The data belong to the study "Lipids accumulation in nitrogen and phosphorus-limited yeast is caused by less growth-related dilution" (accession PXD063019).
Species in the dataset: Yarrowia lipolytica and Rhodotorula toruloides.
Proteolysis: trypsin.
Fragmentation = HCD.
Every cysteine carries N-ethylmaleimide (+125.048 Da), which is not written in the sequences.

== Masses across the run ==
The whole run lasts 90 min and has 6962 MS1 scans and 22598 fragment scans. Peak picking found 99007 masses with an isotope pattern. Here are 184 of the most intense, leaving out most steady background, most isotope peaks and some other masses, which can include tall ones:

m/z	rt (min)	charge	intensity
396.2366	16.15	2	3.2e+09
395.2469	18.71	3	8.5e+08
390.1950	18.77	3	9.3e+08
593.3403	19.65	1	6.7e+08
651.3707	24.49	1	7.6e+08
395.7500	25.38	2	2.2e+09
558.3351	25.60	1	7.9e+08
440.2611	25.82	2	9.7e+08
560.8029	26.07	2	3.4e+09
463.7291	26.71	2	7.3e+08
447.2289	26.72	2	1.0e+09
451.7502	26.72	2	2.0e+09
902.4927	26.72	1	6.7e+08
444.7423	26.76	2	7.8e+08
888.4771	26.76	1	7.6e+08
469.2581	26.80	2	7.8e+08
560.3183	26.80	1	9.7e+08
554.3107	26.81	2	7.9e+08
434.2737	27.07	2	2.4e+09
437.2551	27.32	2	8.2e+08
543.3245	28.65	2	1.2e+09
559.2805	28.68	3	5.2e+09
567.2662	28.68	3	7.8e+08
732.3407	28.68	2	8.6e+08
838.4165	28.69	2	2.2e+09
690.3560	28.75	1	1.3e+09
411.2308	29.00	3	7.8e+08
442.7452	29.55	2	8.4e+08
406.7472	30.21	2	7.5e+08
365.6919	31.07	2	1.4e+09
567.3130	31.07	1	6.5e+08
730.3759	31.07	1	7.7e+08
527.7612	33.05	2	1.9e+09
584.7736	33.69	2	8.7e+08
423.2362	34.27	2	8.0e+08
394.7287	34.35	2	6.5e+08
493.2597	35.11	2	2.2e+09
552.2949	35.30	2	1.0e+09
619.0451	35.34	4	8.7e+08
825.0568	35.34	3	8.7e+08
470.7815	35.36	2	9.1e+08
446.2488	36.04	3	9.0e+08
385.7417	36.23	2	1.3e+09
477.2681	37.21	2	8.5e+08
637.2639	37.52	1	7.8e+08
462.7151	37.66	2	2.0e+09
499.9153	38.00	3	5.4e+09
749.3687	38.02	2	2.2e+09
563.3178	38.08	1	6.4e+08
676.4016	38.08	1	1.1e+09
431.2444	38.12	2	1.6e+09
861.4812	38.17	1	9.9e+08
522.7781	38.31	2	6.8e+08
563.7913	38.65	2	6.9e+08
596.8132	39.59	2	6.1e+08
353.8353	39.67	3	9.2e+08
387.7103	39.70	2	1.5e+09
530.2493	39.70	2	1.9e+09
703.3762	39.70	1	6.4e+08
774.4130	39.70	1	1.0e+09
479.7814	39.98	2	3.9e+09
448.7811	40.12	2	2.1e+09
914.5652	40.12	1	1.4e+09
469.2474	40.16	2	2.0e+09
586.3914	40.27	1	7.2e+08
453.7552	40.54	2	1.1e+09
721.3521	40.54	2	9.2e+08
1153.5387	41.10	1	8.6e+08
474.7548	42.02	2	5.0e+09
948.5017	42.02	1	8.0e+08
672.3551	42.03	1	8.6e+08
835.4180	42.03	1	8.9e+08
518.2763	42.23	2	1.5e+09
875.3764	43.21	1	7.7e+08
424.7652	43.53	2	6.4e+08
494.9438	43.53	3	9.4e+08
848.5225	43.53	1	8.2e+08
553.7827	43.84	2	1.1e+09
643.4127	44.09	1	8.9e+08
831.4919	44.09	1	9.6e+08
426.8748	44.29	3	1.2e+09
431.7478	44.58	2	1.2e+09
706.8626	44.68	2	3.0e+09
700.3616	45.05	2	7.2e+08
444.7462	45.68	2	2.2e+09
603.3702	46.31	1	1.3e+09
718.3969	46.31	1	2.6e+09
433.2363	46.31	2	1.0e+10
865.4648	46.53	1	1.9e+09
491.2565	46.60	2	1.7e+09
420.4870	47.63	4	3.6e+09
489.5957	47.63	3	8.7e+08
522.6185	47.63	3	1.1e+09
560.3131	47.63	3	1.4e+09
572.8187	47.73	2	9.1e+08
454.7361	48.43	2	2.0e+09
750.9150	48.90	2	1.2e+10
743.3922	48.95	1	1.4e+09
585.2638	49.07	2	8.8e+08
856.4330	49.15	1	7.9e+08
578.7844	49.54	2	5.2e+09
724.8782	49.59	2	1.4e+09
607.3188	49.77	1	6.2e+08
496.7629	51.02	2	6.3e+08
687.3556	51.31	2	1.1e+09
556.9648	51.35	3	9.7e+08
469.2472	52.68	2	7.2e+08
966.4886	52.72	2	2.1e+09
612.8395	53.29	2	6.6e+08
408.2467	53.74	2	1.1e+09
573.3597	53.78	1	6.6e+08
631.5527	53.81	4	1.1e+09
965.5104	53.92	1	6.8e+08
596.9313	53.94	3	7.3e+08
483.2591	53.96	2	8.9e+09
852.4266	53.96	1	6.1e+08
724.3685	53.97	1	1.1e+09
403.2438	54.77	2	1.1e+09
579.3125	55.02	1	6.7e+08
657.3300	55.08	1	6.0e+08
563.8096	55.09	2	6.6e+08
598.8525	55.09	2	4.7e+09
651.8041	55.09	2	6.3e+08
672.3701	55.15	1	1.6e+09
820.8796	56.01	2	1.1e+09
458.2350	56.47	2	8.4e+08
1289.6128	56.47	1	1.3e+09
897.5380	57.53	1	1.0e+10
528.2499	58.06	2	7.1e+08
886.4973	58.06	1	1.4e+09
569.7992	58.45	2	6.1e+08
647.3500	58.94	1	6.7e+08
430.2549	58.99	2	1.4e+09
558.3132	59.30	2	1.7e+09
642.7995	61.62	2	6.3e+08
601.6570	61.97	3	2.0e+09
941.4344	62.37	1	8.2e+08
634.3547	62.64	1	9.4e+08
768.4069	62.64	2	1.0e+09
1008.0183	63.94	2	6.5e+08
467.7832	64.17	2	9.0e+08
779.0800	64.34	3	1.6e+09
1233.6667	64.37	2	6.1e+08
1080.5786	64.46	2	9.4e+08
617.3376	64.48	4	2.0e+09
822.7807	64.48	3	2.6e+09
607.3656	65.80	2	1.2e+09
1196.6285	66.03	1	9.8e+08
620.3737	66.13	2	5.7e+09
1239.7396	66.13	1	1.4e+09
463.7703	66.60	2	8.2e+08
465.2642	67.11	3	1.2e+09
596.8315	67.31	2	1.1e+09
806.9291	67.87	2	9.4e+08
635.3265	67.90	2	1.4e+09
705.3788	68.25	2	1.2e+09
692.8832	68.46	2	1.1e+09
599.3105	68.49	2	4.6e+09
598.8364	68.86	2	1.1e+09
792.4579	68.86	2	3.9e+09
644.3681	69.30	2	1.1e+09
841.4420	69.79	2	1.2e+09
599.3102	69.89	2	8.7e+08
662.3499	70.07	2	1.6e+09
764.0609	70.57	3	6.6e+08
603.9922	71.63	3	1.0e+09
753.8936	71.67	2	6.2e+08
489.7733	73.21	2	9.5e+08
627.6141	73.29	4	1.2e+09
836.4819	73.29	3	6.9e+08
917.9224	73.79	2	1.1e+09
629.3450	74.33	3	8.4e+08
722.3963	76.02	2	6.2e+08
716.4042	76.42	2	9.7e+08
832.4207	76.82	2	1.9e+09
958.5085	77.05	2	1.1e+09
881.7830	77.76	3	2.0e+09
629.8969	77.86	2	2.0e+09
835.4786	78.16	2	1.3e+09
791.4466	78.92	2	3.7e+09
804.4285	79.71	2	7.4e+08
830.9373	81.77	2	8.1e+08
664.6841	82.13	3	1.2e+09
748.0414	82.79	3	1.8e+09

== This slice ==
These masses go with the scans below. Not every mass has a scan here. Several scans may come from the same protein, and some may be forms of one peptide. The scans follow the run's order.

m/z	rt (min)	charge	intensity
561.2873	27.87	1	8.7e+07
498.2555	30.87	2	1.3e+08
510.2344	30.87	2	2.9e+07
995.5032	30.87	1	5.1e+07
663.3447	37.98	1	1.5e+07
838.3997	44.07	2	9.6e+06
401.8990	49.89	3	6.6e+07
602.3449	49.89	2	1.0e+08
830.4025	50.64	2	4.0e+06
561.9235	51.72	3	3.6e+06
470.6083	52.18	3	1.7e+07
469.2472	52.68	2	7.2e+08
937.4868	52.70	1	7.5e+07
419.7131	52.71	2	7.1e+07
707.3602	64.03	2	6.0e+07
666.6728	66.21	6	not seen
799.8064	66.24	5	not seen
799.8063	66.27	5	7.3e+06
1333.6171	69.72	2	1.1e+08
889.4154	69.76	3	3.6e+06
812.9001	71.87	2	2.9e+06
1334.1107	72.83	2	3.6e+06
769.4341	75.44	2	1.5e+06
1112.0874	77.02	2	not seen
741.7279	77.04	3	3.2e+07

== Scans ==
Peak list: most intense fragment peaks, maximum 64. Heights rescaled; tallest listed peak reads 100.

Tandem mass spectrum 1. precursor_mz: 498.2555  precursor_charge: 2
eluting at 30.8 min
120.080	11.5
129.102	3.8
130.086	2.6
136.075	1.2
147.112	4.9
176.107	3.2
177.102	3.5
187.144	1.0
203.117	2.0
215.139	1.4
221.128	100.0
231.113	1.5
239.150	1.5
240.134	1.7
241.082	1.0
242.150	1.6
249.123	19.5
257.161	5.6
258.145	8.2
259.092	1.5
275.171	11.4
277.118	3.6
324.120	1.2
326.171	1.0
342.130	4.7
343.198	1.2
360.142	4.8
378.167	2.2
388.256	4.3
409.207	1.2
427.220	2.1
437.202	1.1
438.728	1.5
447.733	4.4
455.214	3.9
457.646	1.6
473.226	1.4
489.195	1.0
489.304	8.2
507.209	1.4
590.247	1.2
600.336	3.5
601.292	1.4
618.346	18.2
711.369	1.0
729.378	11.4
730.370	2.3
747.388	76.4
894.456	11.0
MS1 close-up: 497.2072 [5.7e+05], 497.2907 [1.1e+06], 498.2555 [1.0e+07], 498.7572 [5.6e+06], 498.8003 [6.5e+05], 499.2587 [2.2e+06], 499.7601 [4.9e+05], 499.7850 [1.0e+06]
Proposed sequence: TFEETIQK, probability 99%
Source protein: Ammonium-dependent carbamoyl phosphate synthetase (AAT19DRAFT_16681, A0A2T0A411)
Fragment annotation: y1 = 147.112; y2 = 275.171; y3 = 388.256; y4 = 489.304; y5 = 618.346; y6 = 747.388; y7 = 894.456; y7²⁺ = 447.733; b2 = 249.123; b3 = 378.167; b4 = 507.209; y1-H2O = 129.102; y1-NH3 = 130.086; y2-H2O = 257.161; y2-NH3 = 258.145; y5-H2O = 600.336; y6-H2O = 729.378; y7-H2O²⁺ = 438.728; b2-H2O = 231.113; b4-H2O = 489.195; b5-H2O = 590.247; a2 = 221.128; internal TI-CO = 187.144; internal TI = 215.139; internal EE-H2O = 241.082; internal IQ = 242.150; internal EE = 259.092; internal FE = 277.118; internal EET-H2O = 342.130; internal TIQ = 343.198; internal EET = 360.142; internal EETI = 473.226; Imm-F = 120.080

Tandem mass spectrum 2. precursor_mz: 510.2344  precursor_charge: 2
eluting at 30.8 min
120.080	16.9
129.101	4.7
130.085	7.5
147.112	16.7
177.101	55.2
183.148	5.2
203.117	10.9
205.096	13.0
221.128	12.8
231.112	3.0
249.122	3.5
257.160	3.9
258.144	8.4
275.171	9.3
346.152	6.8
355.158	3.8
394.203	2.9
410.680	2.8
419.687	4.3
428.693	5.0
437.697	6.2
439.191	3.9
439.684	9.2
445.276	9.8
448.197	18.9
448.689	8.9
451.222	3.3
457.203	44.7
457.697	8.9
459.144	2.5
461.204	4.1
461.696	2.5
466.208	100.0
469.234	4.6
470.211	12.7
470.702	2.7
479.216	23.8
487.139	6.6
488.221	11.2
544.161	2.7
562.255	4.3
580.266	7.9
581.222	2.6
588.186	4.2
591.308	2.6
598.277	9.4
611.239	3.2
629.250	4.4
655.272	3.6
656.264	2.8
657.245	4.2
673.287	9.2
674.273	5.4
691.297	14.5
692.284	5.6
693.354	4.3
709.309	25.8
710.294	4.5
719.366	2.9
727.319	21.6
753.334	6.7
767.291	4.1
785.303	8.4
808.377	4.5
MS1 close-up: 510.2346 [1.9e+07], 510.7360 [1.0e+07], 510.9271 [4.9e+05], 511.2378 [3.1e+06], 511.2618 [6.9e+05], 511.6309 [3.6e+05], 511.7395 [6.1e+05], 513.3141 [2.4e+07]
Proposed sequence: TFEETIQK plus an aluminium ion in place of three protons (+23.958 Da), site not determined, probability 40%; or something unlisted, probability 60%
Source protein: Ammonium-dependent carbamoyl phosphate synthetase (AAT19DRAFT_16681, A0A2T0A411), if the peptide is right
Fragment annotation: y1 = 147.112; y2 = 275.171; b2 = 249.122; y1-H2O = 129.101; y1-NH3 = 130.085; y2-H2O = 257.160; y2-NH3 = 258.144; y6-H2O = 753.334; b2-H2O = 231.112; a2 = 221.128; Imm-F = 120.080

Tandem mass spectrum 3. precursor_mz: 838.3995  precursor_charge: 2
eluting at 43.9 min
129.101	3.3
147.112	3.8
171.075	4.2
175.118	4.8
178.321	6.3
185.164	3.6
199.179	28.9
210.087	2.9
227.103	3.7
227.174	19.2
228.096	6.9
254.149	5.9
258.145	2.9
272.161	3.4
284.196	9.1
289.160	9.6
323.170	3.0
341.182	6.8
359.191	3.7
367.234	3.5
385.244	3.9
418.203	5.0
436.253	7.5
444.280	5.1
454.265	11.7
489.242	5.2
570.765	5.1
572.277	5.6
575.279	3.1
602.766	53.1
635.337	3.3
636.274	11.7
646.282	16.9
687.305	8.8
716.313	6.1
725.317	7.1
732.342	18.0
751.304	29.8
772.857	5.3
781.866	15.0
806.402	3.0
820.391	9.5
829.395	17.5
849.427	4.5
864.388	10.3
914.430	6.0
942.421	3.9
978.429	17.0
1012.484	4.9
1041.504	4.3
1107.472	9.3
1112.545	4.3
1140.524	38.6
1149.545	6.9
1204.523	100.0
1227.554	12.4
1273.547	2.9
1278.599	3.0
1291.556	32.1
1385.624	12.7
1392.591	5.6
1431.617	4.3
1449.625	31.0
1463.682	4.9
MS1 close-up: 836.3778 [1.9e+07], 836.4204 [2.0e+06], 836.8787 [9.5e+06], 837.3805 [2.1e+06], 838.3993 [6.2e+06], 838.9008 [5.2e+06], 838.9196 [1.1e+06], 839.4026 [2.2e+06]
Proposed sequence: ILGTSPENIDM(+15.99)AENR, probability 99%
Source protein: Ammonium-dependent carbamoyl phosphate synthetase (AAT19DRAFT_16681, A0A2T0A411)
Fragment annotation: y1 = 175.118; y2 = 289.160; y3 = 418.203; y4 = 489.242; y5 = 636.274; y6 = 751.304; y7 = 864.388; y8 = 978.429; y9 = 1107.472; y10 = 1204.523; y10²⁺ = 602.766; y11 = 1291.556; y11²⁺ = 646.282; y12 = 1392.591; y13 = 1449.625; y13²⁺ = 725.317; y14²⁺ = 781.866; b2 = 227.174; b3 = 284.196; b4 = 385.244; y5-CH4SO = 572.277; y6-CH4SO = 687.305; y8-CH4SO = 914.430; y10-CH4SO = 1140.524; y10-CH4SO²⁺ = 570.765; y11-CH4SO = 1227.554; y11-H2O = 1273.547; y13-CH4SO = 1385.624; y13-H2O = 1431.617; y13-H2O²⁺ = 716.313; y14-H2O²⁺ = 772.857; b4-H2O = 367.234; b5-H2O = 454.265; a2 = 199.179; precursor-CH4SO²⁺ = 806.402; precursor-H2O²⁺ = 829.395; internal PE = 227.103; internal LGT-H2O = 254.149; internal LGT = 272.161; internal LGTS = 359.191

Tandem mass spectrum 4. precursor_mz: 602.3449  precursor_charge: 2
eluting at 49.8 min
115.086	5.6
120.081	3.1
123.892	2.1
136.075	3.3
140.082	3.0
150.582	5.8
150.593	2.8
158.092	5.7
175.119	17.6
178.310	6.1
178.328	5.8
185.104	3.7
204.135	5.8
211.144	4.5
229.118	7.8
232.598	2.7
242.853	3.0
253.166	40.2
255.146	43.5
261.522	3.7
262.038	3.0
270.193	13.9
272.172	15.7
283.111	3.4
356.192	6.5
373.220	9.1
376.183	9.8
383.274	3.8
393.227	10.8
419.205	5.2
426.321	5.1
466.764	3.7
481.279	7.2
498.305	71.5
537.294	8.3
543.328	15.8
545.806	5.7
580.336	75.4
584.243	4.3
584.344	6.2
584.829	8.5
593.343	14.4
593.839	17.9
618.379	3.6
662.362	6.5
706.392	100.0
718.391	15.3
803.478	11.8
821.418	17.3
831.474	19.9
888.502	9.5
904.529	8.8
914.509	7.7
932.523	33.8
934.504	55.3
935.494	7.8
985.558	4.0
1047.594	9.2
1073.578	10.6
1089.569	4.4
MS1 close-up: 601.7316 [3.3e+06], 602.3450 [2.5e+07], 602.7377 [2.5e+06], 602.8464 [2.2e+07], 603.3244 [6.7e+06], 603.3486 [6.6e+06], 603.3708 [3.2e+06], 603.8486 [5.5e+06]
Proposed sequence: LRLDYGITPR, probability 99%
Source protein: Ammonium-dependent carbamoyl phosphate synthetase (AAT19DRAFT_16681, A0A2T0A411)
Fragment annotation: y1 = 175.119; y2 = 272.172; y3 = 373.220; y5 = 543.328; y6 = 706.392; y7 = 821.418; y8 = 934.504; y9²⁺ = 545.806; b2 = 270.193; b3 = 383.274; b4 = 498.305; b6 = 718.391; b7 = 831.474; b8 = 932.523; b8²⁺ = 466.764; y1-NH3 = 158.092; y2-NH3 = 255.146; y3-NH3 = 356.192; y9-NH3 = 1073.578; y9-NH3²⁺ = 537.294; b2-NH3 = 253.166; b4-NH3 = 481.279; b8-H2O = 914.509; a7 = 803.478; a8 = 904.529; precursor-H2O²⁺ = 593.343; precursor-NH3²⁺ = 593.839; internal LD = 229.118; Imm-Y = 136.075

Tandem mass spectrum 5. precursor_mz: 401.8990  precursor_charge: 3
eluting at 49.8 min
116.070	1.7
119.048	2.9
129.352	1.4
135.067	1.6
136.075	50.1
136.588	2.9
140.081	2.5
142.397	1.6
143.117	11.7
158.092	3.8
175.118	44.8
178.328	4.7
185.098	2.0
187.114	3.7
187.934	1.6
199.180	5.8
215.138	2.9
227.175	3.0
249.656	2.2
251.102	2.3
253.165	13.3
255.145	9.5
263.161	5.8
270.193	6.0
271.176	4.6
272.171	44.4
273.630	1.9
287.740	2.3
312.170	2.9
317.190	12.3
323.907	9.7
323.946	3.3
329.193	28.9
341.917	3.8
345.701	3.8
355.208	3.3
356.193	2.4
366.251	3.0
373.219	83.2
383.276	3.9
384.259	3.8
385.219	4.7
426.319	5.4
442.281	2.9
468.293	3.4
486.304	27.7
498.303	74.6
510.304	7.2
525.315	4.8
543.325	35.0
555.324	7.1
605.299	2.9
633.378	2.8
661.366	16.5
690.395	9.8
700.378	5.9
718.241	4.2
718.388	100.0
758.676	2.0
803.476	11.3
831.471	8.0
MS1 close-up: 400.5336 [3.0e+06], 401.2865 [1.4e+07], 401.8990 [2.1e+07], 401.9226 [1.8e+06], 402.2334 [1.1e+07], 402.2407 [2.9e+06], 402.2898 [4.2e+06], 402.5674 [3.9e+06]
The same neutral mass as scan 4, at another charge and at about the same time. Recurring here: that scan's b3, b4, b6, b7, y1, y2, y3 and y5.
Proposed sequence: LRLDYGITPR, probability 99%
Source protein: Ammonium-dependent carbamoyl phosphate synthetase (AAT19DRAFT_16681, A0A2T0A411)
Fragment annotation: y1 = 175.118; y2 = 272.171; y2²⁺ = 136.588; y3 = 373.219; y3²⁺ = 187.114; y4 = 486.304; y5 = 543.325; y8³⁺ = 312.170; b2 = 270.193; b3 = 383.276; b4 = 498.303; b4²⁺ = 249.656; b5 = 661.366; b6 = 718.388; b7 = 831.471; y1-NH3 = 158.092; y2-NH3 = 255.145; y3-H2O = 355.208; y3-NH3 = 356.193; y4-H2O = 468.293; y5-H2O = 525.315; y5-H2O²⁺ = 263.161; b2-NH3 = 253.165; b3-NH3 = 366.251; b6-H2O = 700.378; a6 = 690.395; a7 = 803.476; internal IT = 215.138; internal RLD = 385.219; Imm-Y = 136.075

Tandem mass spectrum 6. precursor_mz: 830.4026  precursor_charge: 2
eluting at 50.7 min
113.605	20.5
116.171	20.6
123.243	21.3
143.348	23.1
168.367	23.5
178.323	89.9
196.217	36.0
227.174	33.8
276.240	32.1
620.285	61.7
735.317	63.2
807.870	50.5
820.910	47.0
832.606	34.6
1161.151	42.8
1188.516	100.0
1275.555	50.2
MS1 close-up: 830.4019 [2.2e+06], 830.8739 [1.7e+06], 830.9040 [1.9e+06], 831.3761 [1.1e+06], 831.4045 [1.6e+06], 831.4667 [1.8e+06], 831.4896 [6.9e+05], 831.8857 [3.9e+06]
Relative to scan 3, this peptide measures about 15.99 Da lighter. The peaks in common include scan 3's b2. Shifted by that mass: scan 3's y5 to 620.285, y6 to 735.317, y10 to 1188.516, y11 to 1275.555.
Proposed sequence: ILGTSPENIDMAENR, probability 90%
Source protein: Ammonium-dependent carbamoyl phosphate synthetase (AAT19DRAFT_16681, A0A2T0A411)
Fragment annotation: y5 = 620.285; y6 = 735.317; y10 = 1188.516; y11 = 1275.555; b2 = 227.174

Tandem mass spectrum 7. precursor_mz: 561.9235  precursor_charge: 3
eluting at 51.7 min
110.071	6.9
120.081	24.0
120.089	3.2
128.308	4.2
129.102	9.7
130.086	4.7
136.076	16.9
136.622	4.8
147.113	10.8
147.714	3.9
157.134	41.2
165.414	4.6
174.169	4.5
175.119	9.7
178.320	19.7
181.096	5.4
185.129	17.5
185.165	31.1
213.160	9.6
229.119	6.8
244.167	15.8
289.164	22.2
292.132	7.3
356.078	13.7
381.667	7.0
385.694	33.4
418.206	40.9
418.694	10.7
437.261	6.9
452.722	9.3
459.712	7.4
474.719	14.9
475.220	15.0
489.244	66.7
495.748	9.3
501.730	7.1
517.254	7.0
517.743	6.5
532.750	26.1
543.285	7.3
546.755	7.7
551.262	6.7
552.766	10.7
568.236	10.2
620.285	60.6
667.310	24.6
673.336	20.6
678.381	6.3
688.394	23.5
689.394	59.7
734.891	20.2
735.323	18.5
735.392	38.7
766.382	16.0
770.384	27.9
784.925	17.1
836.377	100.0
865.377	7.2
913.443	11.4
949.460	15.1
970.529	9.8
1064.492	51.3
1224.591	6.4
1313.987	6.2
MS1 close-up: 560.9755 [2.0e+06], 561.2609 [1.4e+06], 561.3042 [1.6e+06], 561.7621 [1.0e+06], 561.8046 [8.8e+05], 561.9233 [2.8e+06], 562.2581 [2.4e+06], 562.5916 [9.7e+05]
Relative to scan 3, the neutral mass is about 7.96 Da heavier. Shared peaks include that scan's y1, y2, y3 and y4.
Proposed sequence: ILGTSPENIDMAENR with an aluminium ion in place of three protons (+23.958 Da); the site is not settled, probability 90%
Source protein: Ammonium-dependent carbamoyl phosphate synthetase (AAT19DRAFT_16681, A0A2T0A411)
Fragment annotation: y1 = 175.119; y2 = 289.164; y3 = 418.206; y4 = 489.244; y5 = 620.285; b8 = 836.377; b9 = 949.460; b10 = 1064.492

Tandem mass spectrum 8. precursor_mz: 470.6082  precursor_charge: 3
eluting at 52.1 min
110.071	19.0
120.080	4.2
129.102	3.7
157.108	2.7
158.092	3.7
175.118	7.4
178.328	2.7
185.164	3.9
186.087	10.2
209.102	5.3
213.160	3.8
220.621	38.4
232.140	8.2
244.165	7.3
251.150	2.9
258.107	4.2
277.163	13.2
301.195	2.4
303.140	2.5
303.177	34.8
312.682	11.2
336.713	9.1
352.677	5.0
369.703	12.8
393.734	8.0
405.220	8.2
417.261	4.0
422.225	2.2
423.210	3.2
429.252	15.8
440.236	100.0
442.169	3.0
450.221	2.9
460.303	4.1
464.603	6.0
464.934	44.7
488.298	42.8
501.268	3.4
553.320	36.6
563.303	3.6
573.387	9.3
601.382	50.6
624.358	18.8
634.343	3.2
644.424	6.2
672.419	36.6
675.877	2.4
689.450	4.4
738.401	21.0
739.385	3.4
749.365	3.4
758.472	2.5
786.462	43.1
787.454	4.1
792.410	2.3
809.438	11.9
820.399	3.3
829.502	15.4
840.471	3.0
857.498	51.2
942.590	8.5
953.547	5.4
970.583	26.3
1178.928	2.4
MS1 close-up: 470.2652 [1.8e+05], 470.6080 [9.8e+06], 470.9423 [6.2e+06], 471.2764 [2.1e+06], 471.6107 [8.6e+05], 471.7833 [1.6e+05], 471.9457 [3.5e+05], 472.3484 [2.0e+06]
Proposed sequence: RLFAIANALHAGR, probability 99%
Source protein: Ammonium-dependent carbamoyl phosphate synthetase (AAT19DRAFT_16681, A0A2T0A411)
Fragment annotation: y1 = 175.118; y2 = 232.140; y3 = 303.177; y4 = 440.236; y4²⁺ = 220.621; y5 = 553.320; y5²⁺ = 277.163; y6 = 624.358; y6²⁺ = 312.682; y7 = 738.401; y7²⁺ = 369.703; y8 = 809.438; y8²⁺ = 405.220; b3 = 417.261; b4 = 488.298; b5 = 601.382; b5²⁺ = 301.195; b6 = 672.419; b6²⁺ = 336.713; b7 = 786.462; b7²⁺ = 393.734; b8 = 857.498; b8²⁺ = 429.252; b9 = 970.583; y1-H2O = 157.108; y1-NH3 = 158.092; y4-H2O = 422.225; y4-NH3 = 423.210; y8-NH3 = 792.410; b8-NH3 = 840.471; b9-NH3 = 953.547; a4 = 460.303; a5 = 573.387; a6 = 644.424; a8 = 829.502; a9 = 942.590; precursor-H2O³⁺ = 464.603; precursor-NH3³⁺ = 464.934; internal AN = 186.087; internal HA = 209.102; internal LH = 251.150; Imm-H = 110.071; Imm-F = 120.080

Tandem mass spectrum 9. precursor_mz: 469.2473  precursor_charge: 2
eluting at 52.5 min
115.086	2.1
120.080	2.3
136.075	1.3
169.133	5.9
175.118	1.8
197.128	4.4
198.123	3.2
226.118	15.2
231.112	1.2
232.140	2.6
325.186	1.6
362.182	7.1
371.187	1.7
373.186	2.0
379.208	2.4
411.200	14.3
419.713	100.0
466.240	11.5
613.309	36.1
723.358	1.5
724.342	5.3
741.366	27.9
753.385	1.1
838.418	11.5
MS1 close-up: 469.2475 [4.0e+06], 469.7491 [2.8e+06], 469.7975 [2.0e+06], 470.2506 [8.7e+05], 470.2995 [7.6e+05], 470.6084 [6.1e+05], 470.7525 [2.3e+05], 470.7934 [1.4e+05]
Proposed sequence: VPQFSFGR, probability 99%
Source protein: Ammonium-dependent carbamoyl phosphate synthetase (AAT19DRAFT_16681, A0A2T0A411)
Fragment annotation: y1 = 175.118; y2 = 232.140; y3 = 379.208; y4 = 466.240; y5 = 613.309; y6 = 741.366; y6²⁺ = 371.187; y7 = 838.418; y7²⁺ = 419.713; b2 = 197.128; b3 = 325.186; y3-NH3 = 362.182; y6-H2O = 723.358; y6-NH3 = 724.342; y7-NH3²⁺ = 411.200; a2 = 169.133; internal PQ-CO = 198.123; internal PQ = 226.118; internal PQF = 373.186; Imm-F = 120.080

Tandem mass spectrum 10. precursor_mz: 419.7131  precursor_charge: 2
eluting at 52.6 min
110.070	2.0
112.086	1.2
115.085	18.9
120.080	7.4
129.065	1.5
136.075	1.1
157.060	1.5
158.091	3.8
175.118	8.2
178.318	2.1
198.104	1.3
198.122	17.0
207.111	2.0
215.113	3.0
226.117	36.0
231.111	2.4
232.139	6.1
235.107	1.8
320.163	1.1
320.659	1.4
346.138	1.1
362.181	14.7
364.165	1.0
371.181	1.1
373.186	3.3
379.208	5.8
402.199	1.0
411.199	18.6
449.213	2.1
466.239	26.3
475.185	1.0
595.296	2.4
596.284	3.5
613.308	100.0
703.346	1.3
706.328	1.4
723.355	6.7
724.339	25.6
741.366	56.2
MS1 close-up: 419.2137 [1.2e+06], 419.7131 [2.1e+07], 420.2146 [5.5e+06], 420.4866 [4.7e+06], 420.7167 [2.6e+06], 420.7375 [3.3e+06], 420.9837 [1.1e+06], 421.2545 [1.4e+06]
Compared with scan 9, the neutral mass is about 99.07 Da lighter. The two peak together, so the shorter may have broken off the longer in the ion source. Recurring here: that scan's y1, y2, y3, y4, y5 and y6. Shifted by that mass: that scan's b3 to 226.117 (b2 here).
Proposed sequence: PQFSFGR, probability 99%
Source protein: Ammonium-dependent carbamoyl phosphate synthetase (AAT19DRAFT_16681, A0A2T0A411)
Fragment annotation: y1 = 175.118; y2 = 232.139; y3 = 379.208; y4 = 466.239; y5 = 613.308; y6 = 741.366; b2 = 226.117; b3 = 373.186; y1-NH3 = 158.091; y2-NH3 = 215.113; y3-NH3 = 362.181; y4-NH3 = 449.213; y5-H2O = 595.296; y5-NH3 = 596.284; y6-H2O = 723.355; y6-NH3 = 724.339; a2 = 198.122; precursor-NH3²⁺ = 411.199; internal FS-CO = 207.111; internal FS = 235.107; Imm-R-NH3 = 112.086; Imm-F = 120.080

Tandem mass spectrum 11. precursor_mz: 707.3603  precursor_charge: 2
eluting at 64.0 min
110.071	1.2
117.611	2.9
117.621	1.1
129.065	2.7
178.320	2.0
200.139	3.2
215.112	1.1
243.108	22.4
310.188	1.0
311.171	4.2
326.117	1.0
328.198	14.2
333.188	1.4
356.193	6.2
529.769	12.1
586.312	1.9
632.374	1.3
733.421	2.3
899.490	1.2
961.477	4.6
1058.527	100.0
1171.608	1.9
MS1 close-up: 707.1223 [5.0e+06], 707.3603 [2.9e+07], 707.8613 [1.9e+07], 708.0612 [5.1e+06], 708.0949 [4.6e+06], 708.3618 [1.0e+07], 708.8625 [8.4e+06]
Proposed sequence: GANIPCTSLVTGR, probability 99%
Source protein: Ammonium-dependent carbamoyl phosphate synthetase (AAT19DRAFT_16681, A0A2T0A411)
Fragment annotation: y3 = 333.188; y6 = 632.374; y7 = 733.421; y8 = 961.477; y9 = 1058.527; y9²⁺ = 529.769; y10 = 1171.608; y10²⁺ = 586.312; b2 = 129.065; b3 = 243.108; b4 = 356.193; a3 = 215.112; a4 = 328.198; internal PC = 326.117

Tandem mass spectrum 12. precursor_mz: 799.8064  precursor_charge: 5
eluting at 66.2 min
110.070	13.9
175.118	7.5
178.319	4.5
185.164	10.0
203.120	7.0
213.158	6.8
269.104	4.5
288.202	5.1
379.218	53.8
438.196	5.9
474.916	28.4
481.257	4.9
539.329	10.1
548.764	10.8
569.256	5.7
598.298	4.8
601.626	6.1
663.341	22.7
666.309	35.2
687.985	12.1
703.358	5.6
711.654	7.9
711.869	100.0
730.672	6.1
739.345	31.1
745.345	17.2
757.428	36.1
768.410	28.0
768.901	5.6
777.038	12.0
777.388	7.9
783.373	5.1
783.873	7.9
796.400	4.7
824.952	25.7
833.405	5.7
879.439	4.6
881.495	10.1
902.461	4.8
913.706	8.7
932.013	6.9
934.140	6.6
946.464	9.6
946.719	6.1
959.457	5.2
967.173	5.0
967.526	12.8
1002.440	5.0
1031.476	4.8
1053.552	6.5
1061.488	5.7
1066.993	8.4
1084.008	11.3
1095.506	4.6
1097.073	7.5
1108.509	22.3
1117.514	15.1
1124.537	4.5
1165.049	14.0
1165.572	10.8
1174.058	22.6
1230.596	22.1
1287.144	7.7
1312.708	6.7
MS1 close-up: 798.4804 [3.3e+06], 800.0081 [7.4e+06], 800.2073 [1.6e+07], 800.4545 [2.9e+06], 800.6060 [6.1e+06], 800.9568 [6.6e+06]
Proposed sequence: LVMHYVSEHVENAGVHSGDATLILPPQDLDPETVRR, probability 99%
Source protein: Ammonium-dependent carbamoyl phosphate synthetase (AAT19DRAFT_16681, A0A2T0A411)
Fragment annotation: y1 = 175.118; y6 = 757.428; y6²⁺ = 379.218; y11²⁺ = 663.341; y12²⁺ = 711.869; y12³⁺ = 474.916; y13²⁺ = 768.410; y14²⁺ = 824.952; y15²⁺ = 881.495; y16²⁺ = 932.013; y17²⁺ = 967.526; y19²⁺ = 1053.552; y20²⁺ = 1097.073; y26³⁺ = 934.140; y27³⁺ = 967.173; b2 = 213.158; b4 = 481.257; b8 = 959.457; b9²⁺ = 548.764; b10²⁺ = 598.298; b14²⁺ = 783.873; b15²⁺ = 833.405; b16³⁺ = 601.626; b19²⁺ = 1031.476; b19³⁺ = 687.985; b20²⁺ = 1066.993; b20³⁺ = 711.654; b21²⁺ = 1117.514; b21³⁺ = 745.345; b22²⁺ = 1174.058; b23²⁺ = 1230.596; b24²⁺ = 1287.144; y12-NH3²⁺ = 703.358; b21-H2O²⁺ = 1108.509; b22-H2O²⁺ = 1165.049; a2 = 185.164; precursor-NH3⁵⁺ = 796.400; internal MH = 269.104; internal PPQD = 438.196; internal PQDLD = 569.256; internal PPQDLD = 666.309; Imm-H = 110.070

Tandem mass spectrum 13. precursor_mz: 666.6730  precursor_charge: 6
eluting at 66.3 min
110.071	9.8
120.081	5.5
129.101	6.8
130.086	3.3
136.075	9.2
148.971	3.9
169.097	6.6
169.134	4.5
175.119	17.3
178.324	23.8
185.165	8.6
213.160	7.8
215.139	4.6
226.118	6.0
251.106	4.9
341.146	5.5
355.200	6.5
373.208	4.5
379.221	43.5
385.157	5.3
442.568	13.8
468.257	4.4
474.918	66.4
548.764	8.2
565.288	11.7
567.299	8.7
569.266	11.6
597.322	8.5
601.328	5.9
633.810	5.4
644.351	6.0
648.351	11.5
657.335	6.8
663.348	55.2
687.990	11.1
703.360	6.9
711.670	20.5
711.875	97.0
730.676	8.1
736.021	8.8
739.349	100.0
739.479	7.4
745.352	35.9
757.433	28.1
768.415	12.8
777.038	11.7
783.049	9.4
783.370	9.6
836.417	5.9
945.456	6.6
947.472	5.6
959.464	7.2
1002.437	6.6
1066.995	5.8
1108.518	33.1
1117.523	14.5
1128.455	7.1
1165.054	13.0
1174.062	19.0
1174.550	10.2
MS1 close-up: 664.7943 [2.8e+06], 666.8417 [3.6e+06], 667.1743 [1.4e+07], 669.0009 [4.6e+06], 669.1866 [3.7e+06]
Same neutral mass as scan 12, at another charge and at about the same time. Recurring here: that scan's b22²⁺, y1, y6, y6²⁺, y11²⁺, y12²⁺, y12³⁺ and y13²⁺.
Proposed sequence: LVMHYVSEHVENAGVHSGDATLILPPQDLDPETVRR, probability 90%
Source protein: Ammonium-dependent carbamoyl phosphate synthetase (AAT19DRAFT_16681, A0A2T0A411)
Fragment annotation: y1 = 175.119; y6 = 757.433; y6²⁺ = 379.221; y11²⁺ = 663.348; y11³⁺ = 442.568; y12²⁺ = 711.875; y12³⁺ = 474.918; y13²⁺ = 768.415; b2 = 213.160; b8 = 959.464; b9²⁺ = 548.764; b17²⁺ = 945.456; b19³⁺ = 687.990; b20²⁺ = 1066.995; b20³⁺ = 711.670; b21²⁺ = 1117.523; b21³⁺ = 745.352; b22²⁺ = 1174.062; b22³⁺ = 783.049; y12-NH3²⁺ = 703.360; b21-H2O²⁺ = 1108.518; b22-H2O²⁺ = 1165.054; a2 = 185.165; internal TL = 215.139; internal PQ = 226.118; internal PQD = 341.146; Imm-H = 110.071; Imm-Y = 136.075

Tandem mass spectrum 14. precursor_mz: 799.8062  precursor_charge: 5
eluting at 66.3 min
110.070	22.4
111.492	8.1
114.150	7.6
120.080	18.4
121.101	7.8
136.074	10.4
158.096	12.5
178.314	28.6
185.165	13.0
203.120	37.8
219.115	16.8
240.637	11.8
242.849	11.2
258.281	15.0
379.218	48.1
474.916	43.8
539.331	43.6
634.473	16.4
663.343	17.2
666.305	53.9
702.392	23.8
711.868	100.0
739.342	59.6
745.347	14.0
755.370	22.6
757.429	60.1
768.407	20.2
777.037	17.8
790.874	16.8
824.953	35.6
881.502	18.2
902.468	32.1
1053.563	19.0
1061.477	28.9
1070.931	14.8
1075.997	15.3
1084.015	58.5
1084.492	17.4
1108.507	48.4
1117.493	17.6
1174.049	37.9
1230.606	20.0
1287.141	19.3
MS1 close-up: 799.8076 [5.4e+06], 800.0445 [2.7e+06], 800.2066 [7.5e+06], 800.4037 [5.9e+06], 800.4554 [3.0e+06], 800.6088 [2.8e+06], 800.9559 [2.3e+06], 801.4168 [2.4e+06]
Same neutral mass as scan 13, in a different charge state and at about the same time. Recurring here: scan 13's b21³⁺, b22²⁺, y6, y6²⁺, y11²⁺, y12²⁺, y12³⁺ and y13²⁺.
Proposed sequence: LVMHYVSEHVENAGVHSGDATLILPPQDLDPETVRR, probability 60%; or something unlisted, probability 40%
Source protein: Ammonium-dependent carbamoyl phosphate synthetase (AAT19DRAFT_16681, A0A2T0A411), if the peptide is right
Fragment annotation: y6 = 757.429; y6²⁺ = 379.218; y11²⁺ = 663.343; y12²⁺ = 711.868; y12³⁺ = 474.916; y13²⁺ = 768.407; y14²⁺ = 824.953; y15²⁺ = 881.502; y19²⁺ = 1053.563; b13²⁺ = 755.370; b21³⁺ = 745.347; b22²⁺ = 1174.049; b23²⁺ = 1230.606; b24²⁺ = 1287.141; b21-H2O²⁺ = 1108.507; a2 = 185.165; internal PPQDLD = 666.305; Imm-H = 110.070; Imm-Y = 136.074

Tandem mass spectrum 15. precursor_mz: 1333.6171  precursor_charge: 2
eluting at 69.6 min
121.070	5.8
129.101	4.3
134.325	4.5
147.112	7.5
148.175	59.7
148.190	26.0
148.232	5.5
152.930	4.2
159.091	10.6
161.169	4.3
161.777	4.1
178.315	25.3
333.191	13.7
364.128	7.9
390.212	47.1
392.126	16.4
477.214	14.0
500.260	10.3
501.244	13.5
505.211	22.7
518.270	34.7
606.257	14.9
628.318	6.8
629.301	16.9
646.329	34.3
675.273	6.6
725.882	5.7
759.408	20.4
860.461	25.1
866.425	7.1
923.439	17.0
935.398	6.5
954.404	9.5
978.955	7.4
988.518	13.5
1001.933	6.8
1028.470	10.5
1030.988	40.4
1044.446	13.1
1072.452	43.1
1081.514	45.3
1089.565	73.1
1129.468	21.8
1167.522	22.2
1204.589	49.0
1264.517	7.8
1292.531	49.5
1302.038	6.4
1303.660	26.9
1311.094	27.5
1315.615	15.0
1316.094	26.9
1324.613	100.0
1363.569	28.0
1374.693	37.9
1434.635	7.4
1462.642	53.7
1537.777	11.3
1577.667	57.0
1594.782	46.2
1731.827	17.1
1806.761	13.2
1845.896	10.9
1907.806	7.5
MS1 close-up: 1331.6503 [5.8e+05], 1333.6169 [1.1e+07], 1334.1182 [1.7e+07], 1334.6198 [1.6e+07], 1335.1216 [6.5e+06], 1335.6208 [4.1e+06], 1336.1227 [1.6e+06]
Proposed sequence: CYITSQNHGYAVDTQTLQQGWK, probability 99%
Source protein: Ammonium-dependent carbamoyl phosphate synthetase (AAT19DRAFT_16681, A0A2T0A411)
Fragment annotation: y1 = 147.112; y2 = 333.191; y3 = 390.212; y4 = 518.270; y5 = 646.329; y6 = 759.408; y7 = 860.461; y8 = 988.518; y9 = 1089.565; y10 = 1204.589; y11 = 1303.660; y12 = 1374.693; y13 = 1537.777; y14 = 1594.782; y15 = 1731.827; y15²⁺ = 866.425; y16 = 1845.896; y16²⁺ = 923.439; y18²⁺ = 1030.988; y19²⁺ = 1081.514; b2 = 392.126; b3 = 505.211; b4 = 606.257; b7 = 935.398; b8 = 1072.452; b9 = 1129.468; b10 = 1292.531; b11 = 1363.569; b12 = 1462.642; b13 = 1577.667; b15 = 1806.761; b16 = 1907.806; b16²⁺ = 954.404; b20²⁺ = 1167.522; y1-H2O = 129.101; y4-H2O = 500.260; y4-NH3 = 501.244; y5-NH3 = 629.301; y17-NH3²⁺ = 978.955; b5-H2O = 675.273; a2 = 364.128; a3 = 477.214; a12 = 1434.635; precursor-H2O²⁺ = 1324.613; Imm-W = 159.091

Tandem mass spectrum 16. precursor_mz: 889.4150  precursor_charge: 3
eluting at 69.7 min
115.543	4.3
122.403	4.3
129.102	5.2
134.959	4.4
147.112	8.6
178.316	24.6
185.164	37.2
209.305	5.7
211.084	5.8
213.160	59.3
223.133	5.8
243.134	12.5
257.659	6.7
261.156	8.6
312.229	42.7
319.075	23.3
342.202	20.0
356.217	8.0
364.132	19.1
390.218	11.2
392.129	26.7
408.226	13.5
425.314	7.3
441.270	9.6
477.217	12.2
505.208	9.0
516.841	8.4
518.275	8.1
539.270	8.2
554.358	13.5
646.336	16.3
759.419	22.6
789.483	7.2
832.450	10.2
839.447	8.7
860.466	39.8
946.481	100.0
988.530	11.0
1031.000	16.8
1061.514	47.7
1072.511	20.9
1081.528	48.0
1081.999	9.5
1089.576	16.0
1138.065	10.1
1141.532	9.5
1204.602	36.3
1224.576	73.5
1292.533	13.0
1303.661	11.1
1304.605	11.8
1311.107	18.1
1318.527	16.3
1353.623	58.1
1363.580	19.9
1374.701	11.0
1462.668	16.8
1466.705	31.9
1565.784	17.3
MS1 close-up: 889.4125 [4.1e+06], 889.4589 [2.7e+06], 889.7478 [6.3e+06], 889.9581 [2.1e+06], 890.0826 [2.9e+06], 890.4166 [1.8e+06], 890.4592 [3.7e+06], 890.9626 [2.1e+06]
Same neutral mass as scan 15, in a different charge state and at about the same time. Shared peaks include that scan's y7, y8, y9, y10, y11, y12, y18²⁺ and y19²⁺.
Proposed sequence: CYITSQNHGYAVDTQTLQQGWK, probability 99%
Source protein: Ammonium-dependent carbamoyl phosphate synthetase (AAT19DRAFT_16681, A0A2T0A411)
Fragment annotation: y1 = 147.112; y3 = 390.218; y4 = 518.275; y5 = 646.336; y6 = 759.419; y7 = 860.466; y8 = 988.530; y9 = 1089.576; y10 = 1204.602; y11 = 1303.661; y12 = 1374.701; y18²⁺ = 1031.000; y19²⁺ = 1081.528; y20²⁺ = 1138.065; b2 = 392.129; b3 = 505.208; b10 = 1292.533; b11 = 1363.580; b12 = 1462.668; y1-H2O = 129.102; y19-H2O²⁺ = 1072.511; a2 = 364.132; a3 = 477.217

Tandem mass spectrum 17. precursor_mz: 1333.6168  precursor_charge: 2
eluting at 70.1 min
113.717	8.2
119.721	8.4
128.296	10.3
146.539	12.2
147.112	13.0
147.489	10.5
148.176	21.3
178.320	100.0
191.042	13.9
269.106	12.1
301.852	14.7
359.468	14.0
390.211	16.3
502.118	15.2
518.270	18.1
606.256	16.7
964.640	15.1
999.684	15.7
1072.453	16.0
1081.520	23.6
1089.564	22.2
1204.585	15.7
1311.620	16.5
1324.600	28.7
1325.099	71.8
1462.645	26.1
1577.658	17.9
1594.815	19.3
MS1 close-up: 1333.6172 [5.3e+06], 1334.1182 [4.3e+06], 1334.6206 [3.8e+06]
The same precursor as scan 15 and at about the same time. The peaks in common include scan 15's b12, b13, y1, y3, y4, y9, y10 and y19²⁺.
Proposed sequence: CYITSQNHGYAVDTQTLQQGWK, probability 90%
Source protein: Ammonium-dependent carbamoyl phosphate synthetase (AAT19DRAFT_16681, A0A2T0A411)
Fragment annotation: y1 = 147.112; y3 = 390.211; y4 = 518.270; y9 = 1089.564; y10 = 1204.585; y19²⁺ = 1081.520; b4 = 606.256; b8 = 1072.453; b12 = 1462.645; b13 = 1577.658; precursor-H2O²⁺ = 1324.600; precursor-NH3²⁺ = 1325.099

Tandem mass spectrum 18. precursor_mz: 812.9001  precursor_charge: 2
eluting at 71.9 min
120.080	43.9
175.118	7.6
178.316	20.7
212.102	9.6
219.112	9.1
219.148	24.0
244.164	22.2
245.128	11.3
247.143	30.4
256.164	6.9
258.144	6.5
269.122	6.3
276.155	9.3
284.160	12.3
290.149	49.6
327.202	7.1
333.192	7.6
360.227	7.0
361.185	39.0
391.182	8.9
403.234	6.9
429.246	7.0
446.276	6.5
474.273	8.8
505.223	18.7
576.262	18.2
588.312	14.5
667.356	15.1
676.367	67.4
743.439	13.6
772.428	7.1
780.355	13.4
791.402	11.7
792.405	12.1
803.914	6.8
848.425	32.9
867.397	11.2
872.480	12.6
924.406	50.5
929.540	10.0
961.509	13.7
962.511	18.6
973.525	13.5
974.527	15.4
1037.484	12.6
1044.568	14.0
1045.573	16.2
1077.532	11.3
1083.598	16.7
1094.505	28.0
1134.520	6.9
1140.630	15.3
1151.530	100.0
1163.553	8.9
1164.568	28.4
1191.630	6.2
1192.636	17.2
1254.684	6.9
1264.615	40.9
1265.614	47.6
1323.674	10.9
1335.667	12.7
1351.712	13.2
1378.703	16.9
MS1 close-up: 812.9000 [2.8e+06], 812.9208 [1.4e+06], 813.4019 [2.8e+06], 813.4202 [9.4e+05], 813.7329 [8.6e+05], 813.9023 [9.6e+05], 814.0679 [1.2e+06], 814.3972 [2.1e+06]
Proposed sequence: AAFALGGLGSGFANN(+0.98)EK, probability 95%
Source protein: Ammonium-dependent carbamoyl phosphate synthetase (AAT19DRAFT_16681, A0A2T0A411)
Fragment annotation: y2 = 276.155; y3 = 391.182; y4 = 505.223; y5 = 576.262; y7 = 780.355; y9 = 924.406; y10 = 1037.484; y11 = 1094.505; y12 = 1151.530; y13 = 1264.615; y14 = 1335.667; b3 = 290.149; b4 = 361.185; b5 = 474.273; b7 = 588.312; y2-H2O = 258.144; y12-NH3 = 1134.520; a4 = 333.192; a5 = 446.276; internal AF = 219.112; internal AFAL = 403.234; Imm-F = 120.080; y13 M+1 = 1265.614

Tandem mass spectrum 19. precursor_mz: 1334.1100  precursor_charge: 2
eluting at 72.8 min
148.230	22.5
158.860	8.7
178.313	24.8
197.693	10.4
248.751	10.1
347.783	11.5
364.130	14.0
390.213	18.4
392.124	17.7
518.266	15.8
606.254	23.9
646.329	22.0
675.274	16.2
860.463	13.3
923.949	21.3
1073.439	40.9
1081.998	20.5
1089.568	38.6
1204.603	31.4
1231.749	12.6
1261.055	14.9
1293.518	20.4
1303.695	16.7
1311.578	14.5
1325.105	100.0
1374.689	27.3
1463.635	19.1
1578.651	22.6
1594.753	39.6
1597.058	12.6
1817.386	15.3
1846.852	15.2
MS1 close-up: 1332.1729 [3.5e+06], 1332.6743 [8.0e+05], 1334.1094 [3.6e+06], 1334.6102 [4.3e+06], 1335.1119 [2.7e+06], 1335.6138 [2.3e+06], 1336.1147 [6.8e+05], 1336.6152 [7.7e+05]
Against scan 16, the neutral mass is about 0.98 Da heavier. Shared peaks include scan 16's b2, y3, y4, y5, y7, y9, y10 and y12. Shifted by that mass, divided by the ion's charge: that scan's b10 to 1293.518, b12 to 1463.635, y19²⁺ to 1081.998.
Proposed sequence: CYITSQN(+0.98)HGYAVDTQTLQQGWK, probability 80%; or CYITSQ(+0.98)NHGYAVDTQTLQQGWK, probability 15%
Too few site-determining ions to place the modification firmly.
Source protein: Ammonium-dependent carbamoyl phosphate synthetase (AAT19DRAFT_16681, A0A2T0A411)
Fragment annotation, taking the likeliest candidate: y3 = 390.213; y4 = 518.266; y5 = 646.329; y7 = 860.463; y9 = 1089.568; y10 = 1204.603; y12 = 1374.689; y16 = 1846.852; y16²⁺ = 923.949; y19²⁺ = 1081.998; b2 = 392.124; b4 = 606.254; b8 = 1073.439; b10 = 1293.518; b12 = 1463.635; b13 = 1578.651; b21²⁺ = 1261.055; b5-H2O = 675.274; a2 = 364.130; precursor-H2O²⁺ = 1325.105

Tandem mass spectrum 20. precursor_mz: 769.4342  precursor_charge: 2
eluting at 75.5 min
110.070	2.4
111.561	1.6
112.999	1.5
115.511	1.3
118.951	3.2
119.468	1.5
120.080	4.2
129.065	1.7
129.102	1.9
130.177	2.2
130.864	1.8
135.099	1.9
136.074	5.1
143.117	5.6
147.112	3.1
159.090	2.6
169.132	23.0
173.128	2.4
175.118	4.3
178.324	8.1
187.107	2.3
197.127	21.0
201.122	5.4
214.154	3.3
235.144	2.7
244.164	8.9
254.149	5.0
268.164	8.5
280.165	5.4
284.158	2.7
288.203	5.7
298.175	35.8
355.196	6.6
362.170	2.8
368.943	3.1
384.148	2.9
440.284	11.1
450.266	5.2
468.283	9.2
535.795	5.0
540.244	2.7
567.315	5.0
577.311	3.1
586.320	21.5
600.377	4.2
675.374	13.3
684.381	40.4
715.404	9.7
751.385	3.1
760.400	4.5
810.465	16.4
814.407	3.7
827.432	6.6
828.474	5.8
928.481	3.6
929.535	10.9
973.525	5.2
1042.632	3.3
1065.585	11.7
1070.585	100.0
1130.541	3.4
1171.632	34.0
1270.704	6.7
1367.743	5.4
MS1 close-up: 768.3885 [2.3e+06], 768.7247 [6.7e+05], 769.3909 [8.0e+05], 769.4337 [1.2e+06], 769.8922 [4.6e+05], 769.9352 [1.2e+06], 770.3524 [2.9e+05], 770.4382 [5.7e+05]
Proposed sequence: GLPVTPYPELNLPK, probability 99%
Source protein: Ammonium-dependent carbamoyl phosphate synthetase (AAT19DRAFT_16681, A0A2T0A411)
Fragment annotation: y1 = 147.112; y2 = 244.164; y7 = 810.465; y8 = 973.525; y9 = 1070.585; y9²⁺ = 535.795; y10 = 1171.632; y10²⁺ = 586.320; y11 = 1270.704; y12 = 1367.743; y12²⁺ = 684.381; b3 = 268.164; b5 = 468.283; y1-H2O = 129.102; y10-H2O²⁺ = 577.311; y12-H2O²⁺ = 675.374; b5-H2O = 450.266; a2 = 143.117; a5 = 440.284; internal PV-CO = 169.132; internal VT-CO = 173.128; internal PV = 197.127; internal VT = 201.122; internal PVT-H2O = 280.165; internal PVT = 298.175; internal TPY = 362.170; internal PELNL = 567.315; Imm-Y = 136.074

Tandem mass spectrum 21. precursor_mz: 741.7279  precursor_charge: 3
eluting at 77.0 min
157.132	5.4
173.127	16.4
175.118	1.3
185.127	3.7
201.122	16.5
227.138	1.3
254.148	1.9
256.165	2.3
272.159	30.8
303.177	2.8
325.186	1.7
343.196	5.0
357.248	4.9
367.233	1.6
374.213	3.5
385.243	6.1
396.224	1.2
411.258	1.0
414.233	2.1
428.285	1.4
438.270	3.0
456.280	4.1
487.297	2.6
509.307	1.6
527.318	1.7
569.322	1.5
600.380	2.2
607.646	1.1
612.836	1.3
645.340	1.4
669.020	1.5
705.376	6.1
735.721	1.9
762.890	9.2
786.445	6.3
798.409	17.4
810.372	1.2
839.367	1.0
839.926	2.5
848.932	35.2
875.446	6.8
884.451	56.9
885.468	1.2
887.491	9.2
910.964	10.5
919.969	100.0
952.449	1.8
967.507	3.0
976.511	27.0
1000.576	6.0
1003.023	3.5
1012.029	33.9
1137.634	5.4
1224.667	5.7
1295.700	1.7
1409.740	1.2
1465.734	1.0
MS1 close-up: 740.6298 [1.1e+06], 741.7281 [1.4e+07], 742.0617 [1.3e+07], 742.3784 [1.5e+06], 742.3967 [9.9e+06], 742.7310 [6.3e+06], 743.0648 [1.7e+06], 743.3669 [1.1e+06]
Proposed sequence: SLAIAATADNASHLTGELIAGAR, probability 99%
Source protein: Ammonium-dependent carbamoyl phosphate synthetase (AAT19DRAFT_16681, A0A2T0A411)
Fragment annotation: y1 = 175.118; y3 = 303.177; y4 = 374.213; y5 = 487.297; y6 = 600.380; y8 = 786.445; y9 = 887.491; y10 = 1000.576; y11 = 1137.634; y11²⁺ = 569.322; y12 = 1224.667; y12²⁺ = 612.836; y13 = 1295.700; y14 = 1409.740; y14²⁺ = 705.376; y15²⁺ = 762.890; y16²⁺ = 798.409; y17²⁺ = 848.932; y18²⁺ = 884.451; y19²⁺ = 919.969; y20²⁺ = 976.511; y21²⁺ = 1012.029; b2 = 201.122; b3 = 272.159; b4 = 385.243; b5 = 456.280; b6 = 527.318; y17-H2O²⁺ = 839.926; y18-H2O²⁺ = 875.446; y19-H2O²⁺ = 910.964; y20-H2O²⁺ = 967.507; y21-H2O²⁺ = 1003.023; b3-H2O = 254.148; b4-H2O = 367.233; b5-H2O = 438.270; b6-H2O = 509.307; a2 = 173.127; a4 = 357.248; a5 = 428.285; precursor-H2O³⁺ = 735.721; internal LA-CO = 157.132; internal LA = 185.127; internal AIA = 256.165

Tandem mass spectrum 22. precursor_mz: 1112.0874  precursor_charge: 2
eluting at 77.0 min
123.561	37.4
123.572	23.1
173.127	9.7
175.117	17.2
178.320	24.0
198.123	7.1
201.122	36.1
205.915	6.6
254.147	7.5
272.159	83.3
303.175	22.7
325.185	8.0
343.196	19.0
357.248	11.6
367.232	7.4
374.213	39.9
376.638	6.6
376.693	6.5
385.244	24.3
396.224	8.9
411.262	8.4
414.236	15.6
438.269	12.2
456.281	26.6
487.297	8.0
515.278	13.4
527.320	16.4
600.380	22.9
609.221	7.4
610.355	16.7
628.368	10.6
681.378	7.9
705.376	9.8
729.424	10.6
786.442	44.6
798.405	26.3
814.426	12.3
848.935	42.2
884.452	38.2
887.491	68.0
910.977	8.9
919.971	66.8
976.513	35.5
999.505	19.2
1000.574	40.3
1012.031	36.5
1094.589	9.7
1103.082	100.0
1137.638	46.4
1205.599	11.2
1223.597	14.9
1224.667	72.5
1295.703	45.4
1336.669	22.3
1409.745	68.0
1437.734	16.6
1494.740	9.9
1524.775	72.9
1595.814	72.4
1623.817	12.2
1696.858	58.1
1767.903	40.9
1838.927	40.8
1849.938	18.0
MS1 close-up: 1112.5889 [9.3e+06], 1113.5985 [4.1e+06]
Same neutral mass as scan 21, in a different charge state and at about the same time. Recurring here: that scan's y14, y14²⁺, y16²⁺, y17²⁺, y18²⁺, y19²⁺, y20²⁺ and y21²⁺.
Proposed sequence: SLAIAATADNASHLTGELIAGAR, probability 99%
Source protein: Ammonium-dependent carbamoyl phosphate synthetase (AAT19DRAFT_16681, A0A2T0A411)
Fragment annotation: y1 = 175.117; y3 = 303.175; y4 = 374.213; y5 = 487.297; y6 = 600.380; y7 = 729.424; y8 = 786.442; y9 = 887.491; y10 = 1000.574; y11 = 1137.638; y12 = 1224.667; y13 = 1295.703; y14 = 1409.745; y14²⁺ = 705.376; y15 = 1524.775; y16 = 1595.814; y16²⁺ = 798.405; y17 = 1696.858; y17²⁺ = 848.935; y18 = 1767.903; y18²⁺ = 884.452; y19 = 1838.927; y19²⁺ = 919.971; y20²⁺ = 976.513; y21²⁺ = 1012.031; b2 = 201.122; b3 = 272.159; b4 = 385.244; b5 = 456.281; b6 = 527.320; b7 = 628.368; b9 = 814.426; b11 = 999.505; b13 = 1223.597; b14 = 1336.669; b15 = 1437.734; b16 = 1494.740; b19 = 1849.938; y19-H2O²⁺ = 910.977; b3-H2O = 254.147; b4-H2O = 367.232; b5-H2O = 438.269; b7-H2O = 610.355; b13-H2O = 1205.599; a2 = 173.127; a4 = 357.248; precursor-H2O²⁺ = 1103.082

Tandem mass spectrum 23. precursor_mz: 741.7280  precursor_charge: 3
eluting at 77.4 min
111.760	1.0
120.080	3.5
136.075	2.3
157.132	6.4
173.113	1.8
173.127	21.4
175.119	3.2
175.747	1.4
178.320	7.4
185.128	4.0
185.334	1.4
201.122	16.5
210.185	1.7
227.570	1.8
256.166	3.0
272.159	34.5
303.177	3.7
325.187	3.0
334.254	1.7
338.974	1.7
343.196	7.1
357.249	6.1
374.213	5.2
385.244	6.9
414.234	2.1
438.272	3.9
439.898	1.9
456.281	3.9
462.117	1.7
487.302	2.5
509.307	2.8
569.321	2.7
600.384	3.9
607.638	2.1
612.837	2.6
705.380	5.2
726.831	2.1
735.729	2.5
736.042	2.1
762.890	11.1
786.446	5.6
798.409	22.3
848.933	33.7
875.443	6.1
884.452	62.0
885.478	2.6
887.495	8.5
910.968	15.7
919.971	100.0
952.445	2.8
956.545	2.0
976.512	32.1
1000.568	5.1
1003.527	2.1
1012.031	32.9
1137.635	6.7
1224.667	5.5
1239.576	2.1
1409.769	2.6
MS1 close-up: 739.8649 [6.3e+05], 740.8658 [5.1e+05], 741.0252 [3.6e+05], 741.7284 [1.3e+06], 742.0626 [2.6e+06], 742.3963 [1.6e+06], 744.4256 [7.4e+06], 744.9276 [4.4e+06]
The same precursor as scan 21 and at about the same time. Shared peaks include that scan's y14²⁺, y15²⁺, y16²⁺, y17²⁺, y18²⁺, y19²⁺, y20²⁺ and y21²⁺.
Proposed sequence: SLAIAATADNASHLTGELIAGAR, probability 99%
Source protein: Ammonium-dependent carbamoyl phosphate synthetase (AAT19DRAFT_16681, A0A2T0A411)
Fragment annotation: y1 = 175.119; y3 = 303.177; y4 = 374.213; y5 = 487.302; y6 = 600.384; y8 = 786.446; y9 = 887.495; y10 = 1000.568; y11 = 1137.635; y11²⁺ = 569.321; y12 = 1224.667; y12²⁺ = 612.837; y14²⁺ = 705.380; y15²⁺ = 762.890; y16²⁺ = 798.409; y17²⁺ = 848.933; y18²⁺ = 884.452; y19²⁺ = 919.971; y20²⁺ = 976.512; y21²⁺ = 1012.031; b2 = 201.122; b3 = 272.159; b4 = 385.244; b5 = 456.281; y18-H2O²⁺ = 875.443; y19-H2O²⁺ = 910.968; b5-H2O = 438.272; b6-H2O = 509.307; a2 = 173.127; a4 = 357.249; precursor-H2O³⁺ = 735.729; internal LA-CO = 157.132; internal LA = 185.128; internal AIA = 256.166

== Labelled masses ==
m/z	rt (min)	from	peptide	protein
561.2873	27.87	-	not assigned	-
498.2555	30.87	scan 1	TFEETIQK	Ammonium-dependent carbamoyl phosphate synthetase (A0A2T0A411)
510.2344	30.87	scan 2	TFEETIQK + an aluminium ion in place of three protons (+23.958 Da) (site open) (only a guess)	Ammonium-dependent carbamoyl phosphate synthetase (A0A2T0A411), if the peptide is right
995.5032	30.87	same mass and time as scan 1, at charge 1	TFEETIQK	Ammonium-dependent carbamoyl phosphate synthetase (A0A2T0A411)
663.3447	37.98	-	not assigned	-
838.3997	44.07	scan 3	ILGTSPENIDM(+15.99)AENR	Ammonium-dependent carbamoyl phosphate synthetase (A0A2T0A411)
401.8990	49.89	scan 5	LRLDYGITPR	Ammonium-dependent carbamoyl phosphate synthetase (A0A2T0A411)
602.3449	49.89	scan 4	LRLDYGITPR	Ammonium-dependent carbamoyl phosphate synthetase (A0A2T0A411)
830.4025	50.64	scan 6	ILGTSPENIDMAENR	Ammonium-dependent carbamoyl phosphate synthetase (A0A2T0A411)
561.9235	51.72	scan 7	ILGTSPENIDMAENR, carrying an aluminium ion in place of three protons (+23.958 Da) at an undetermined site	Ammonium-dependent carbamoyl phosphate synthetase (A0A2T0A411)
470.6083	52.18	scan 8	RLFAIANALHAGR	Ammonium-dependent carbamoyl phosphate synthetase (A0A2T0A411)
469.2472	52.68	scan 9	VPQFSFGR	Ammonium-dependent carbamoyl phosphate synthetase (A0A2T0A411)
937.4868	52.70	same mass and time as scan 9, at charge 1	VPQFSFGR	Ammonium-dependent carbamoyl phosphate synthetase (A0A2T0A411)
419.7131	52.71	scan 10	PQFSFGR	Ammonium-dependent carbamoyl phosphate synthetase (A0A2T0A411)
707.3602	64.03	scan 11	GANIPCTSLVTGR	Ammonium-dependent carbamoyl phosphate synthetase (A0A2T0A411)
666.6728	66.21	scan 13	LVMHYVSEHVENAGVHSGDATLILPPQDLDPETVRR	Ammonium-dependent carbamoyl phosphate synthetase (A0A2T0A411)
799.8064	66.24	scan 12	LVMHYVSEHVENAGVHSGDATLILPPQDLDPETVRR	Ammonium-dependent carbamoyl phosphate synthetase (A0A2T0A411)
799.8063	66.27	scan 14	LVMHYVSEHVENAGVHSGDATLILPPQDLDPETVRR (uncertain)	Ammonium-dependent carbamoyl phosphate synthetase (A0A2T0A411), if the peptide is right
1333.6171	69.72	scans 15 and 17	CYITSQNHGYAVDTQTLQQGWK	Ammonium-dependent carbamoyl phosphate synthetase (A0A2T0A411)
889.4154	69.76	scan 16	CYITSQNHGYAVDTQTLQQGWK	Ammonium-dependent carbamoyl phosphate synthetase (A0A2T0A411)
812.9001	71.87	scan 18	AAFALGGLGSGFANN(+0.98)EK	Ammonium-dependent carbamoyl phosphate synthetase (A0A2T0A411)
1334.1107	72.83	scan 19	CYITSQN(+0.98)HGYAVDTQTLQQGWK (site uncertain)	Ammonium-dependent carbamoyl phosphate synthetase (A0A2T0A411)
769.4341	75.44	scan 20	GLPVTPYPELNLPK	Ammonium-dependent carbamoyl phosphate synthetase (A0A2T0A411)
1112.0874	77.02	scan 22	SLAIAATADNASHLTGELIAGAR	Ammonium-dependent carbamoyl phosphate synthetase (A0A2T0A411)
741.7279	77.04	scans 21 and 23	SLAIAATADNASHLTGELIAGAR	Ammonium-dependent carbamoyl phosphate synthetase (A0A2T0A411)

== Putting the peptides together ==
- Scans 1, 3, 4, 5, 6, 7, 8, 9, 10, 11, 12, 13, 15, 16, 17, 18, 19, 20, 21, 22 and 23: 12 peptides of Ammonium-dependent carbamoyl phosphate synthetase (AAT19DRAFT_16681, A0A2T0A411). These scans cover residues 307-341, 599-615, 815-822, 855-867, 936-945, 1080-1094, 1192-1227, 1290-1303, 1310-1317 and 1576-1598 of its 2253 residues. Scans 2 and 14 may belong here too.